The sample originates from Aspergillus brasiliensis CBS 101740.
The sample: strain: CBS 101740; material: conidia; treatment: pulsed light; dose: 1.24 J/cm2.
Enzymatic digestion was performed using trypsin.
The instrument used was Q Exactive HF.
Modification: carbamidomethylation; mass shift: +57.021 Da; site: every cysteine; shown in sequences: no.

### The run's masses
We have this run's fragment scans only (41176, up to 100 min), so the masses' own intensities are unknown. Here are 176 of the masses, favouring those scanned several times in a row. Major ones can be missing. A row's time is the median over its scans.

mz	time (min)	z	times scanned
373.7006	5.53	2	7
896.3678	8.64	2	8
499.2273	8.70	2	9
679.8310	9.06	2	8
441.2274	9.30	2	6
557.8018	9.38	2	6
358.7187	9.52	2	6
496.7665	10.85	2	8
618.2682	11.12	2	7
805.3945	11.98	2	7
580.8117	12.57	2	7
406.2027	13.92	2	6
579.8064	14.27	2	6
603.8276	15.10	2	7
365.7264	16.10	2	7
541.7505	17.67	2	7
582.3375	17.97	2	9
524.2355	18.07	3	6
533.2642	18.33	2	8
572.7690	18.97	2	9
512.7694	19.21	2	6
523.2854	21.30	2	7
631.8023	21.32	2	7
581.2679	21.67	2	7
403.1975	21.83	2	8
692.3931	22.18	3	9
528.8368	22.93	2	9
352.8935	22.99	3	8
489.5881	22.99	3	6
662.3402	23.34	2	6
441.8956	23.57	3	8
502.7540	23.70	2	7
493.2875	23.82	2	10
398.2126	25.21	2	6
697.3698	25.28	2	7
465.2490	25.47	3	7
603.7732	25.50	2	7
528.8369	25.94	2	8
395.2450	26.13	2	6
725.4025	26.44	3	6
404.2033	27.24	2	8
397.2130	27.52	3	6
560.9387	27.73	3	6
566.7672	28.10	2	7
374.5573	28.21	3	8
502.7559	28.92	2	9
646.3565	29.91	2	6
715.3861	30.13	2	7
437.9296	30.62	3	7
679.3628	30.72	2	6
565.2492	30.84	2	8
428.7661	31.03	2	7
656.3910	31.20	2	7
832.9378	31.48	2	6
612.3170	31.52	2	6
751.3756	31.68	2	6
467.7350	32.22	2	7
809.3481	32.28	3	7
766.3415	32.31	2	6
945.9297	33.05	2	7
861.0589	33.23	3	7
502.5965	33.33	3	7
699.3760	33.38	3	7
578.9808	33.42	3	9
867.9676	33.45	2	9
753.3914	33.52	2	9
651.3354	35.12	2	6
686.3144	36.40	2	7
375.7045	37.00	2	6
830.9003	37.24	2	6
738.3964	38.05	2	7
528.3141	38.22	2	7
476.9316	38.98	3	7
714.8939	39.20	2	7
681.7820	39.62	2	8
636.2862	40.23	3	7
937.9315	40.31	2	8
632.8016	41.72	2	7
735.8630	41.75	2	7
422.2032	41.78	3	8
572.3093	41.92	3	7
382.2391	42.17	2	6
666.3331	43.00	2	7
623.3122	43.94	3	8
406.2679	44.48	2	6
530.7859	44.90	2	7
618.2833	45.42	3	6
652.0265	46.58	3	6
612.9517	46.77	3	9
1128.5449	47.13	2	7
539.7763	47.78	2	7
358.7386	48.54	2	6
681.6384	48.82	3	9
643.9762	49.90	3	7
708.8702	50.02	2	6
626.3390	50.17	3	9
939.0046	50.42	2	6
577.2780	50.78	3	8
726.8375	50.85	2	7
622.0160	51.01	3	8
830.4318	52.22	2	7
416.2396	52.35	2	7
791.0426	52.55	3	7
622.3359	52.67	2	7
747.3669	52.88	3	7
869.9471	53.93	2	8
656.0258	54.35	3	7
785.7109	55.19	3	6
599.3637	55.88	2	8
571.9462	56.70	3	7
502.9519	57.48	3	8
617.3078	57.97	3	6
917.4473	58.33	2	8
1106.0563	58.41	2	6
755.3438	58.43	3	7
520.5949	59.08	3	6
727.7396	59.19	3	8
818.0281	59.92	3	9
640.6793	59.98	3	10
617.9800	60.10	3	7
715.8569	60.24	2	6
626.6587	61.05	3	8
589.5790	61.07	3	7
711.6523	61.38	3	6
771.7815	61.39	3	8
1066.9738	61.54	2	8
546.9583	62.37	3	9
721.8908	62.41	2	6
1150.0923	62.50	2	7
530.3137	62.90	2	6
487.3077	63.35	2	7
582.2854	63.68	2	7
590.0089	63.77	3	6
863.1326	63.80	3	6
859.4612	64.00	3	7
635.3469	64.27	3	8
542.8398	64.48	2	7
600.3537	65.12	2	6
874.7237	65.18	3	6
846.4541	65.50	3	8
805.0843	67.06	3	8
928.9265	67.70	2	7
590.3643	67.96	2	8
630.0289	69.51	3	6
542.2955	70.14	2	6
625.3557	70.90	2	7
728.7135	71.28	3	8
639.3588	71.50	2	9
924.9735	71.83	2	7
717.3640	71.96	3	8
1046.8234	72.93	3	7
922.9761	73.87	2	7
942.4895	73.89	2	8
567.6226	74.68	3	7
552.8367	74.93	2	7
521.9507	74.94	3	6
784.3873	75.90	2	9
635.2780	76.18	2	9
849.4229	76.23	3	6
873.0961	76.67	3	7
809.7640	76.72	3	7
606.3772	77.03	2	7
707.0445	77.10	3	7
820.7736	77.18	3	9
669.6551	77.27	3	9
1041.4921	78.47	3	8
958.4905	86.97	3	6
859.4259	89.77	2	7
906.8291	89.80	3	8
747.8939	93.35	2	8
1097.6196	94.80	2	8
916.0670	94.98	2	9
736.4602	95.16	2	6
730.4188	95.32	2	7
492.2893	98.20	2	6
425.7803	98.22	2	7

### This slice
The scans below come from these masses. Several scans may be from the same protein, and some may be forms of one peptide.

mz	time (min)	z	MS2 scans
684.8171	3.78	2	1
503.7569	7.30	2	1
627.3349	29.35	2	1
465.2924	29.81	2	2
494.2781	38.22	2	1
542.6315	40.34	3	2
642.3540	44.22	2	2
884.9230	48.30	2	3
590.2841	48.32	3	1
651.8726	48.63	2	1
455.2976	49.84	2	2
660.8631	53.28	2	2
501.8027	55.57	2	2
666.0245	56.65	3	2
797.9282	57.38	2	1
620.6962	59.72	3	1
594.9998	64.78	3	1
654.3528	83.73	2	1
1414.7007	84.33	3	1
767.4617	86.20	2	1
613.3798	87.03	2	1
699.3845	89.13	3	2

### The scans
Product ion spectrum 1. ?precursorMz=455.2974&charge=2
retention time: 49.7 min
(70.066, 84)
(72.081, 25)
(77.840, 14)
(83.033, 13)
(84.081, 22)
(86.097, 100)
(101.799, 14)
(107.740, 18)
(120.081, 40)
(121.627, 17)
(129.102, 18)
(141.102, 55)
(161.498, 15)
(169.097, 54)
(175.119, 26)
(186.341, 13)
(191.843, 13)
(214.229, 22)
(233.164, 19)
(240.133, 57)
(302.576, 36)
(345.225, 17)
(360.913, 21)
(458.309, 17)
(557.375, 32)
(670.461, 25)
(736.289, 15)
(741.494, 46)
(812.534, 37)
Labelled peaks:
y1 175.119
y3 345.225
y4 458.309
y5 557.375
y6 670.461
y7 741.494
y8 812.534
b2 169.097
b3 240.133
a2 141.102
imm P 70.066
imm V 72.081
imm L/I 86.097
Candidate: PAAIVLLGR (confidence 0.99)

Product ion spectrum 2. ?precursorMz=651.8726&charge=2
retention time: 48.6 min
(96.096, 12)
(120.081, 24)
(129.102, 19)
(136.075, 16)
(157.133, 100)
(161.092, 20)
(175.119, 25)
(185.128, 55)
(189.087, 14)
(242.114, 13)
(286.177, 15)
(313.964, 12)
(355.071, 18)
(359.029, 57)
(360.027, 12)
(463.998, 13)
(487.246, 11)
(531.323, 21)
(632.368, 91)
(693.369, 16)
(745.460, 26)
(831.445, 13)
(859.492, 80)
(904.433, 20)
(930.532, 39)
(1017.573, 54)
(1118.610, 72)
Labelled peaks:
y1 175.119
y5 531.323
y6 632.368
y7 745.460
y8 859.492
y9 930.532
y10 1017.573
y11 1118.610
b2 185.128
b3 286.177
a2 157.133
int TS-CO 161.092
int TS 189.087
Candidate: AITSANITSLGVR (confidence 0.99)

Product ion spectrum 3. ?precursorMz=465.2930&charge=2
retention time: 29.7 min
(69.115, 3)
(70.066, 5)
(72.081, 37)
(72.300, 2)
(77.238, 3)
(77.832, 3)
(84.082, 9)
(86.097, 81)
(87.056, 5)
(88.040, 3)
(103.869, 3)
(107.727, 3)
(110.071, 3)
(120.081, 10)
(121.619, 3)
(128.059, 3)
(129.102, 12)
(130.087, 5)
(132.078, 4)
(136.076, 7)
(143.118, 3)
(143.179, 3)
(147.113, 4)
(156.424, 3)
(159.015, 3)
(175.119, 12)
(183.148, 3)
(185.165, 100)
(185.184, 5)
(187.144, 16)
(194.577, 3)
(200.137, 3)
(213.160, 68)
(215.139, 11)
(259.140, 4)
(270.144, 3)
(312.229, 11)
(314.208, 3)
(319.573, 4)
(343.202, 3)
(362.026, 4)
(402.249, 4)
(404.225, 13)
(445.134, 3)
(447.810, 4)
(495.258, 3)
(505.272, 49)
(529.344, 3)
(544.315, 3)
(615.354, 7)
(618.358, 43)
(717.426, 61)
Labelled peaks:
y1 175.119
y4 404.225
y5 505.272
y6 618.358
y7 717.426
b2 213.160
b3 312.229
y2-NH3 259.140
a2 185.165
int IT-CO 187.144
int IT 215.139
int VIT 314.208
imm V 72.081
imm L/I 86.097
Candidate: VIVITGATR (confidence 0.99)

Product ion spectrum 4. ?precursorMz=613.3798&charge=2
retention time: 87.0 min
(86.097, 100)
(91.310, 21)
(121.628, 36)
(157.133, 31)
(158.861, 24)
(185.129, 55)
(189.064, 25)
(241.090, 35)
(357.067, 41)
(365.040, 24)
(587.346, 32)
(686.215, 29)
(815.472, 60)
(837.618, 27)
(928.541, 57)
Labelled peaks:
y5 587.346
y7 815.472
y8 928.541
b2 185.129
a2 157.133
imm L/I 86.097
Candidate: ALILDLLEGLR (confidence 0.90)

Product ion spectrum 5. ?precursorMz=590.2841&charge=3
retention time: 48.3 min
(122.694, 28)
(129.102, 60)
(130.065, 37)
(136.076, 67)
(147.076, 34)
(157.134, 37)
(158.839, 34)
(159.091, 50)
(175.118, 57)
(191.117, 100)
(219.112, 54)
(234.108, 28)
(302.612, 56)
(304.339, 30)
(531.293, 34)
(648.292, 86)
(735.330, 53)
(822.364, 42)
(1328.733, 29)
Labelled peaks:
y1 175.118
y5 648.292
y6 735.330
y7 822.364
b2 219.112
b5 531.293
a2 191.117
Candidate: AFLQAIESSSSSEQER (confidence 0.90)

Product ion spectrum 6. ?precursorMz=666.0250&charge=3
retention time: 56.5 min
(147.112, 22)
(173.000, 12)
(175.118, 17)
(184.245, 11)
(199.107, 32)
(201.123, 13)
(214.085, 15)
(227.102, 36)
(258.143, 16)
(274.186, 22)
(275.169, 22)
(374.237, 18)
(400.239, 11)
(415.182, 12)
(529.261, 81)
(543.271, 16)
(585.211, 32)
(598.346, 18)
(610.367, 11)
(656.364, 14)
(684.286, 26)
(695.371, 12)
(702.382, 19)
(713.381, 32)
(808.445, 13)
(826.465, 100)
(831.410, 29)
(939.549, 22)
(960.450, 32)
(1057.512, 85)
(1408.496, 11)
Labelled peaks:
y1 147.112
y2 275.169
y3 374.237
y6 702.382
y7 831.410
y8 960.450
y9 1057.512
y9^2 529.261
b6 598.346
b7 713.381
b8 826.465
b9 939.549
y2-NH3 258.143
b7-H2O 695.371
b8-H2O 808.445
int PE-CO 199.107
int PE 227.102
int ADDL 415.182
int PEEND 585.211
Candidate: LGLKADDLIPEENDVVQK (confidence 0.99)

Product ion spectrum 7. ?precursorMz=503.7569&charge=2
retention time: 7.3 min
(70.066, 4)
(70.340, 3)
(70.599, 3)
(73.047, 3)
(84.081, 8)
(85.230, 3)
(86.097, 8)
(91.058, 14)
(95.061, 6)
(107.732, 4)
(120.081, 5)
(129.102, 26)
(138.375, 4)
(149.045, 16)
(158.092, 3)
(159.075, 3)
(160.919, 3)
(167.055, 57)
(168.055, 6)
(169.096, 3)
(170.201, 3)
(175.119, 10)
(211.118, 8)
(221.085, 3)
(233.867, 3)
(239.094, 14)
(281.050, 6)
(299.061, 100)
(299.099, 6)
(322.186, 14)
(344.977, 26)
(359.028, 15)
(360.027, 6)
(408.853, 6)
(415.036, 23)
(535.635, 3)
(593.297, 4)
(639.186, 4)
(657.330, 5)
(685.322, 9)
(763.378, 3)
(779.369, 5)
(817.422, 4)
Labelled peaks:
y1 175.119
y2 322.186
y5 593.297
y7 779.369
b7 685.322
y1-NH3 158.092
b2-NH3 211.118
a7 657.330
imm F 120.081
Candidate: ARGEAAEFR (confidence 0.90)

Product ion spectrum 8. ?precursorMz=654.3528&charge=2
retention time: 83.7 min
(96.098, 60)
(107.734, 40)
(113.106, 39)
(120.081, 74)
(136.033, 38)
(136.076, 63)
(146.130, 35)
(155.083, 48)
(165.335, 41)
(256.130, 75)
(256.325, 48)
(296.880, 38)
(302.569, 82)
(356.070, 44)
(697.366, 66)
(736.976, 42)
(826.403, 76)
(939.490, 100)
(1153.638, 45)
Labelled peaks:
y5 697.366
y6 826.403
y7 939.490
y9 1153.638
b2 155.083
b3 256.130
imm F 120.081
Candidate: GPTLLEDFIFR (confidence 0.99)

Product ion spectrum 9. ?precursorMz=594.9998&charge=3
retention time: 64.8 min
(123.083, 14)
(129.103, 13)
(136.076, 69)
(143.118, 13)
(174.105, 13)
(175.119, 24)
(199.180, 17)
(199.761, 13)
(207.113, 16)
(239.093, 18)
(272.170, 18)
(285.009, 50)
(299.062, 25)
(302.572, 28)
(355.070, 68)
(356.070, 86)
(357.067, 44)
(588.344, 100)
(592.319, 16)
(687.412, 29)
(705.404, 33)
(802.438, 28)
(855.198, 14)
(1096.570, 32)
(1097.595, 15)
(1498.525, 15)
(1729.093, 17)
Labelled peaks:
y1 175.119
y6 588.344
y7 687.412
y8 802.438
b6 592.319
b7 705.404
b10 1096.570
a2 143.118
imm Y 136.076
Candidate: GLQVHGLIYDVGSGVLR (confidence 0.90)

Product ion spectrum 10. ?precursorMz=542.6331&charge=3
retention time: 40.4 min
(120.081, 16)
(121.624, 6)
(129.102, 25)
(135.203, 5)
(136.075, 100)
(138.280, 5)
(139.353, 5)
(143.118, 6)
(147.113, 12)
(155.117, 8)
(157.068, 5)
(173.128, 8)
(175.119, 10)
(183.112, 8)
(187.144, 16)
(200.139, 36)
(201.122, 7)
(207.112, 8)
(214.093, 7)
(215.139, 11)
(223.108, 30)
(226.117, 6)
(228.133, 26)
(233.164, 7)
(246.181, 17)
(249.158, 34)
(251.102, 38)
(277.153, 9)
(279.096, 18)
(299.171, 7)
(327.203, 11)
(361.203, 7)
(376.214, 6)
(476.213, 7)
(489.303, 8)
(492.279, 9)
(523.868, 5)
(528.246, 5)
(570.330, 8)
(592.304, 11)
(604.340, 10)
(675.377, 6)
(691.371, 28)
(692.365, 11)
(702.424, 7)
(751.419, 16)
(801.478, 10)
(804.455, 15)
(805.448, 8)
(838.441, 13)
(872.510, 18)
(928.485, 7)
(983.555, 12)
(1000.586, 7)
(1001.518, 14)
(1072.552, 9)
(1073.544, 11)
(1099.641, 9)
Labelled peaks:
y1 147.113
y2 246.181
y3 361.203
y4 489.303
y6 702.424
y7 801.478
y8 872.510
y9 1000.586
y10 1099.641
y12^2 675.377
b2 277.153
y1-H2O 129.102
y9-NH3 983.555
y9-NH3^2 492.279
a2 249.158
int VQA 299.171
imm Y 136.075
Candidate: LYSYVQAVNVKDVK (confidence 0.99)
Likely co-fragmented peptide: NIVVQAYSPLAHGTR [z=3] - y1 175.119, b2 228.133, b3 327.203, y7 751.419, y9 1001.518, y10 1072.552

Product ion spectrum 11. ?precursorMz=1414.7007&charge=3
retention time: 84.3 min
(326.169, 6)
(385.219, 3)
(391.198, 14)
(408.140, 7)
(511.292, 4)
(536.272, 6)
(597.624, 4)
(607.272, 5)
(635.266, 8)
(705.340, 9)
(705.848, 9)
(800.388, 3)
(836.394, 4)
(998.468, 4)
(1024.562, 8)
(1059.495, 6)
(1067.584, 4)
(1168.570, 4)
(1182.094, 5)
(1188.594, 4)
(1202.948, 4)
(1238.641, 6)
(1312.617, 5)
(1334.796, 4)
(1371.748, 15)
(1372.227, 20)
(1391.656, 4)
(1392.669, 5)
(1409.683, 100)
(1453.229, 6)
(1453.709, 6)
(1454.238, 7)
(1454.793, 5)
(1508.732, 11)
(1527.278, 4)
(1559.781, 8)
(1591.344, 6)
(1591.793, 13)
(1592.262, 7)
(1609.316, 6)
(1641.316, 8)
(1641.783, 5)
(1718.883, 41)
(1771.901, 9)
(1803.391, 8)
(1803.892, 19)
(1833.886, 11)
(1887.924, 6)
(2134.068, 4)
Labelled peaks: -
Candidate: unassigned

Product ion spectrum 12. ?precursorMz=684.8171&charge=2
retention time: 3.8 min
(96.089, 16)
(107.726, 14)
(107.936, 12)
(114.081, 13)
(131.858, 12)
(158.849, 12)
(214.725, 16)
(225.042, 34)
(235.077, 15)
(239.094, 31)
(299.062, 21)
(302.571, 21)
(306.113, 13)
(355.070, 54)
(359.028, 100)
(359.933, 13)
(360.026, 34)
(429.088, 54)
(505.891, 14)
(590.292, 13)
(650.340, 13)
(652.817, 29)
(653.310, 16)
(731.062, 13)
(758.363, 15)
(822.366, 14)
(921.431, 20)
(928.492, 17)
Labelled peaks:
y5 650.340
y7 822.366
y8 921.431
b2 235.077
b3 306.113
y9-CH4SO 928.492
p-CH4SO^2 652.817
Candidate: M(+15.99)SAAAVGDKM(+15.99)AER (confidence 0.90)

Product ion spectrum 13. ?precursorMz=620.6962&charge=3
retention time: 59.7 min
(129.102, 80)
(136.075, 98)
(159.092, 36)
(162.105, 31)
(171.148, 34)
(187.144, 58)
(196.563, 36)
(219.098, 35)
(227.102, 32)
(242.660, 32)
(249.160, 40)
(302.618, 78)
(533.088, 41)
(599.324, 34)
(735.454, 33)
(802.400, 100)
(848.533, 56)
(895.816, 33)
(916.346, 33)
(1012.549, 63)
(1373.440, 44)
Labelled peaks:
y8 802.400
y10 1012.549
b7 735.454
b8 848.533
Candidate: RPGIPTIIPIPGATTAER (confidence 0.60)

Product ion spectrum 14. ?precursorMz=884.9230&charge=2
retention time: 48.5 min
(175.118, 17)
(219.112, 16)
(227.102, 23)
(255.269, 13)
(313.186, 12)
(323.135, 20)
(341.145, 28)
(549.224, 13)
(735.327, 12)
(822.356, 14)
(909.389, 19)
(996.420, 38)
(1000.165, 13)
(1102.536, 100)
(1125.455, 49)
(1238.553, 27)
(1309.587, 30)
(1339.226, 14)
Same neutral mass as scan 5, in a different charge state and at about the same time. The peaks in common include scan 5's b2, y1, y6 and y7.
Labelled peaks:
y1 175.118
y6 735.327
y7 822.356
y8 909.389
y9 996.420
y10 1125.455
y11 1238.553
y12 1309.587
b2 219.112
int LQA 313.186
Candidate: AFLQAIESSSSSEQER (confidence 0.99)

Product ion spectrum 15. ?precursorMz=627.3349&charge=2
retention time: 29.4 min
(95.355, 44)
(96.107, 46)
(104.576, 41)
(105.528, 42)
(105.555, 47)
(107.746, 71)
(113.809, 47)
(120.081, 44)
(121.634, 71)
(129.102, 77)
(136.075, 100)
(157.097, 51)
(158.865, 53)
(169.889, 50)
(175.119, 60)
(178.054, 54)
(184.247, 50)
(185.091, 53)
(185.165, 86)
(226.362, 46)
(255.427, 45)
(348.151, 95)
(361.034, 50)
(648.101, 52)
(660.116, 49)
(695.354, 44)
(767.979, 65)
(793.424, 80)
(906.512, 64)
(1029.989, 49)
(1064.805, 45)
Labelled peaks:
y1 175.119
y7 793.424
y8 906.512
b2 185.091
b3 348.151
a2 157.097
imm Y 136.075
Candidate: SPYIVEVHGPR (confidence 0.90)

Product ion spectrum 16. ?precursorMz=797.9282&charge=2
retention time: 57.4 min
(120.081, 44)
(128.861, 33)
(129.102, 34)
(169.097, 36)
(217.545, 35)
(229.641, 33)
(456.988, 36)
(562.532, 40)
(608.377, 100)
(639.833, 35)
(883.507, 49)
Labelled peaks:
y6 608.377
y8 883.507
b2 169.097
y1-H2O 129.102
imm F 120.081
Candidate: APTEELAFQPGPLPK (confidence 0.60)

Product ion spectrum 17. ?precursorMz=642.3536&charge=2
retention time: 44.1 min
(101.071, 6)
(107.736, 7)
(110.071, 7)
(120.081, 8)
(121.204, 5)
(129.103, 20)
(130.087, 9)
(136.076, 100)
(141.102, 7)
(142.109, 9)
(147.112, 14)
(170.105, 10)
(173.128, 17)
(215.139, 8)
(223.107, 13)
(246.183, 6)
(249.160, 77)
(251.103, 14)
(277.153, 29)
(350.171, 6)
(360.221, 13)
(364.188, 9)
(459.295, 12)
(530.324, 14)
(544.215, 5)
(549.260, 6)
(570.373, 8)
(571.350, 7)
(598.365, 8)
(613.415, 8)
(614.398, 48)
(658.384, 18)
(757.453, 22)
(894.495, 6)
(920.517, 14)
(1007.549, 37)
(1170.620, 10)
Against scan 10, the neutral mass is about 342.18 Da lighter. Shared peaks include scan 10's b2, y1 and y2. Moved by the same mass: that scan's y7 to 459.295 (y4 here), y8 to 530.324 (y5 here), y10 to 757.453 (y7 here).
Labelled peaks:
y1 147.112
y2 246.183
y3 360.221
y4 459.295
y5 530.324
y6 658.384
y7 757.453
y8 920.517
y9 1007.549
y10 1170.620
b2 277.153
b3 364.188
y1-H2O 129.103
y1-NH3 130.087
a2 249.160
int YS-CO 223.107
int YS 251.103
int SYV 350.171
imm Q 101.071
imm Y 136.076
Candidate: LYSYVQAVNVK (confidence 0.99)

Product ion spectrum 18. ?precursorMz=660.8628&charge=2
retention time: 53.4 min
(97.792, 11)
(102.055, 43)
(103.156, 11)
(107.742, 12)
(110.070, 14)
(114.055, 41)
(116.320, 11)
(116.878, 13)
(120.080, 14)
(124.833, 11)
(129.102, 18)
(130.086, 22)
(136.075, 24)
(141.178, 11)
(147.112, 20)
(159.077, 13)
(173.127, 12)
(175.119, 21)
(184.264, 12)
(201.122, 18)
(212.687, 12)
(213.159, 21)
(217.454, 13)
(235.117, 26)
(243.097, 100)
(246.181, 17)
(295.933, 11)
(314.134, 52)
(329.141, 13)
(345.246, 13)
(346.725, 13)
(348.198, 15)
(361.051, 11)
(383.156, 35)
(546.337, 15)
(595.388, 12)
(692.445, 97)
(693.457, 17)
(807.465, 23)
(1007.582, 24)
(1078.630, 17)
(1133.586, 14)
Labelled peaks:
y1 147.112
y2 246.181
y3 345.246
y5 595.388
y6 692.445
y6^2 346.725
y7 807.465
y9 1007.582
y10 1078.630
b1 114.055
b2 243.097
b3 314.134
y1-H2O 129.102
y1-NH3 130.086
b4-H2O 383.156
int AS 159.077
int SI-CO 173.127
int SI 201.122
int LV 213.159
int PH 235.117
int PHLVV 546.337
imm E 102.055
imm H 110.070
Candidate: (+42.01)-AEASIDPHLVVK (confidence 0.99)

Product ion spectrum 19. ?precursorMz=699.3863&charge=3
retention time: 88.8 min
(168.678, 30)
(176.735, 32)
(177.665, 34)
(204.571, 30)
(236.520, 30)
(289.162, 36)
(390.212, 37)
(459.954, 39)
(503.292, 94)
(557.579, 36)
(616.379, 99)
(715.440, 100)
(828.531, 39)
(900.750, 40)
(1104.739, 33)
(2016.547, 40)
Labelled peaks:
y2 289.162
y3 390.212
y4 503.292
y5 616.379
y6 715.440
y7 828.531
Candidate: FVYQPLDELYIVLITNR (confidence 0.90)

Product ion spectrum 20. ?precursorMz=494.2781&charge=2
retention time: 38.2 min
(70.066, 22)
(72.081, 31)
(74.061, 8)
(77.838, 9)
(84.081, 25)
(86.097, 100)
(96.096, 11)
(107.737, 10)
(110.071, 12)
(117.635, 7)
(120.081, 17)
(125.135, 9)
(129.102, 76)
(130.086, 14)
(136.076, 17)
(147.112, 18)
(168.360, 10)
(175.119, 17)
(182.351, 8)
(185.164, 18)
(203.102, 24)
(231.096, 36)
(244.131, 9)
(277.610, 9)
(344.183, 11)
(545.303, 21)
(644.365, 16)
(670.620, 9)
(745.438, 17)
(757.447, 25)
Labelled peaks:
y1 175.119
y5 545.303
y6 644.365
y7 757.447
b2 231.096
b3 344.183
a1 74.061
a2 203.102
imm V 72.081
imm L/I 86.097
Candidate: TELVEAIGR (confidence 0.95)

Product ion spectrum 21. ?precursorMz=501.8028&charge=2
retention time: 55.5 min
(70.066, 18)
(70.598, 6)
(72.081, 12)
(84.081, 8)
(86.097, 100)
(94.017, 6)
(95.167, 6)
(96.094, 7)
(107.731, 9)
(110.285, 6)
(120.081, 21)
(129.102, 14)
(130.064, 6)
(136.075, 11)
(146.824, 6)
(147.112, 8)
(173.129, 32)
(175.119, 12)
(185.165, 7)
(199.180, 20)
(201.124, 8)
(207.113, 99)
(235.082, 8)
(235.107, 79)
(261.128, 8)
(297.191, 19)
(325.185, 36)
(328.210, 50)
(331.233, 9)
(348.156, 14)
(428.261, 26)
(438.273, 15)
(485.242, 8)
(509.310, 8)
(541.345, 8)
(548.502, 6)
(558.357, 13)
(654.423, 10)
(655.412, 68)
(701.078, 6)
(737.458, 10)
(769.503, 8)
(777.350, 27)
Labelled peaks:
y1 147.112
y3 331.233
y6 558.357
y7 655.412
y7^2 328.210
b2 235.107
y1-H2O 129.102
y2-NH3 201.124
a2 207.113
int LPGG 325.185
int PGGII 438.273
int PGGIIA 509.310
imm P 70.066
imm K-NH3 84.081
imm L/I 86.097
imm F 120.081
Candidate: SFLPGGIIAK (confidence 0.98)

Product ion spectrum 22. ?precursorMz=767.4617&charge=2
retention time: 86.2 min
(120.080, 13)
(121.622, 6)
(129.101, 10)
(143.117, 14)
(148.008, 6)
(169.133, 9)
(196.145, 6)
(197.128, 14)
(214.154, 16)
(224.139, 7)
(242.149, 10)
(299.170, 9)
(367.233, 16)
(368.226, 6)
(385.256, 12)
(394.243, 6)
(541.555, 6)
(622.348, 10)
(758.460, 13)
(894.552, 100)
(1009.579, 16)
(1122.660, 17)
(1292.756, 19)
Labelled peaks:
y3 385.256
y7 894.552
y8 1009.579
y9 1122.660
y11 1292.756
b2 242.149
b3 299.170
y3-NH3 368.226
b2-H2O 224.139
b4-H2O 394.243
b6-H2O 622.348
a2 214.154
p-H2O^2 758.460
Candidate: QLGILDPWLLPLR (confidence 0.99)

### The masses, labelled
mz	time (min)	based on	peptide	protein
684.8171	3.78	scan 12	M(+15.99)SAAAVGDKM(+15.99)AER	2,3-bisphosphoglycerate-independent phosphoglycerate mutase (A0A1L9UK64)
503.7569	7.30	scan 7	ARGEAAEFR	Proteasome subunit alpha type (A0A1L9UWU6)
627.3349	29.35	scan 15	SPYIVEVHGPR	NmrA-like domain-containing protein (A0A1L9U2R2)
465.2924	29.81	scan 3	VIVITGATR	Uncharacterized protein (A0A1L9U7X2)
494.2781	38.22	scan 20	TELVEAIGR	NmrA-like domain-containing protein (A0A1L9U2R2)
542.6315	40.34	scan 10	LYSYVQAVNVKDVK	60S ribosomal protein L31 (A0A1L9UNZ5)
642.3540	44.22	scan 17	LYSYVQAVNVK	60S ribosomal protein L31 (A0A1L9UNZ5)
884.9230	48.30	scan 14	AFLQAIESSSSSEQER	Uncharacterized protein (A0A1L9U7X2)
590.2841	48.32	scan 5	AFLQAIESSSSSEQER	Uncharacterized protein (A0A1L9U7X2)
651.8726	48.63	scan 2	AITSANITSLGVR	Proteasome subunit alpha type (A0A1L9UWU6)
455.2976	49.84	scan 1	PAAIVLLGR	Uncharacterized protein (A0A1L9U7X2)
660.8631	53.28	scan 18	(+42.01)-AEASIDPHLVVK	Uncharacterized protein (A0A1L9U7X2)
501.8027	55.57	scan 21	SFLPGGIIAK	NmrA-like domain-containing protein (A0A1L9U2R2)
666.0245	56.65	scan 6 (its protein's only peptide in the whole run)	LGLKADDLIPEENDVVQK	Cytochrome b-c1 complex subunit 7 (A0A1L9UI72) (rests on one peptide)
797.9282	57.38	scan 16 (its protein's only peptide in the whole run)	APTEELAFQPGPLPK (uncertain)	Actin cytoskeleton-regulatory complex protein END3 (A0A1L9UTR0), if the peptide is right (rests on one peptide)
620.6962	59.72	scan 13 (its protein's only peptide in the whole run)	RPGIPTIIPIPGATTAER (uncertain)	NADP-dependent oxidoreductase domain-containing protein (A0A1L9UHT0), if the peptide is right (rests on one peptide)
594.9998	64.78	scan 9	GLQVHGLIYDVGSGVLR	Carbonic anhydrase (A0A1L9UD93)
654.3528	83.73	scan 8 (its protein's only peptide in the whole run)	GPTLLEDFIFR	Catalase (A0A1L9UUP3) (rests on one peptide)
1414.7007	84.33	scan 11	no label	-
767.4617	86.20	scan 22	QLGILDPWLLPLR	Carbonic anhydrase (A0A1L9UD93)
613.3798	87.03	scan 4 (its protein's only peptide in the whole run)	ALILDLLEGLR	Uncharacterized protein (A0A1L9UKC8) (rests on one peptide)
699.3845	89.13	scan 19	FVYQPLDELYIVLITNR	Coatomer subunit delta (A0A1L9UR04)

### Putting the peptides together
- Scans 1, 3, 5, 14 and 18: 4 peptides of Uncharacterized protein (ASPBRDRAFT_78426, A0A1L9U7X2). These scans cover residues 2-13, 42-50, 65-73 and 161-176 of its 306 residues.
- Scans 2 and 7: 2 peptides of Proteasome subunit alpha type (ASPBRDRAFT_51778, A0A1L9UWU6). These scans cover residues 28-40 and 91-99 of its 253 residues.
- Scans 9 and 22: 2 peptides of Carbonic anhydrase (ASPBRDRAFT_131418, A0A1L9UD93). These scans cover residues 177-189 and 237-253 of its 275 residues.
- Scans 10 and 17: 2 peptides of 60S ribosomal protein L31 (ASPBRDRAFT_40945, A0A1L9UNZ5). These scans cover residues 70-83 of its 93 residues.
- Scans 15, 20 and 21: 3 peptides of NmrA-like domain-containing protein (ASPBRDRAFT_436159, A0A1L9U2R2). These scans cover residues 205-215, 266-275 and 291-299 of its 304 residues.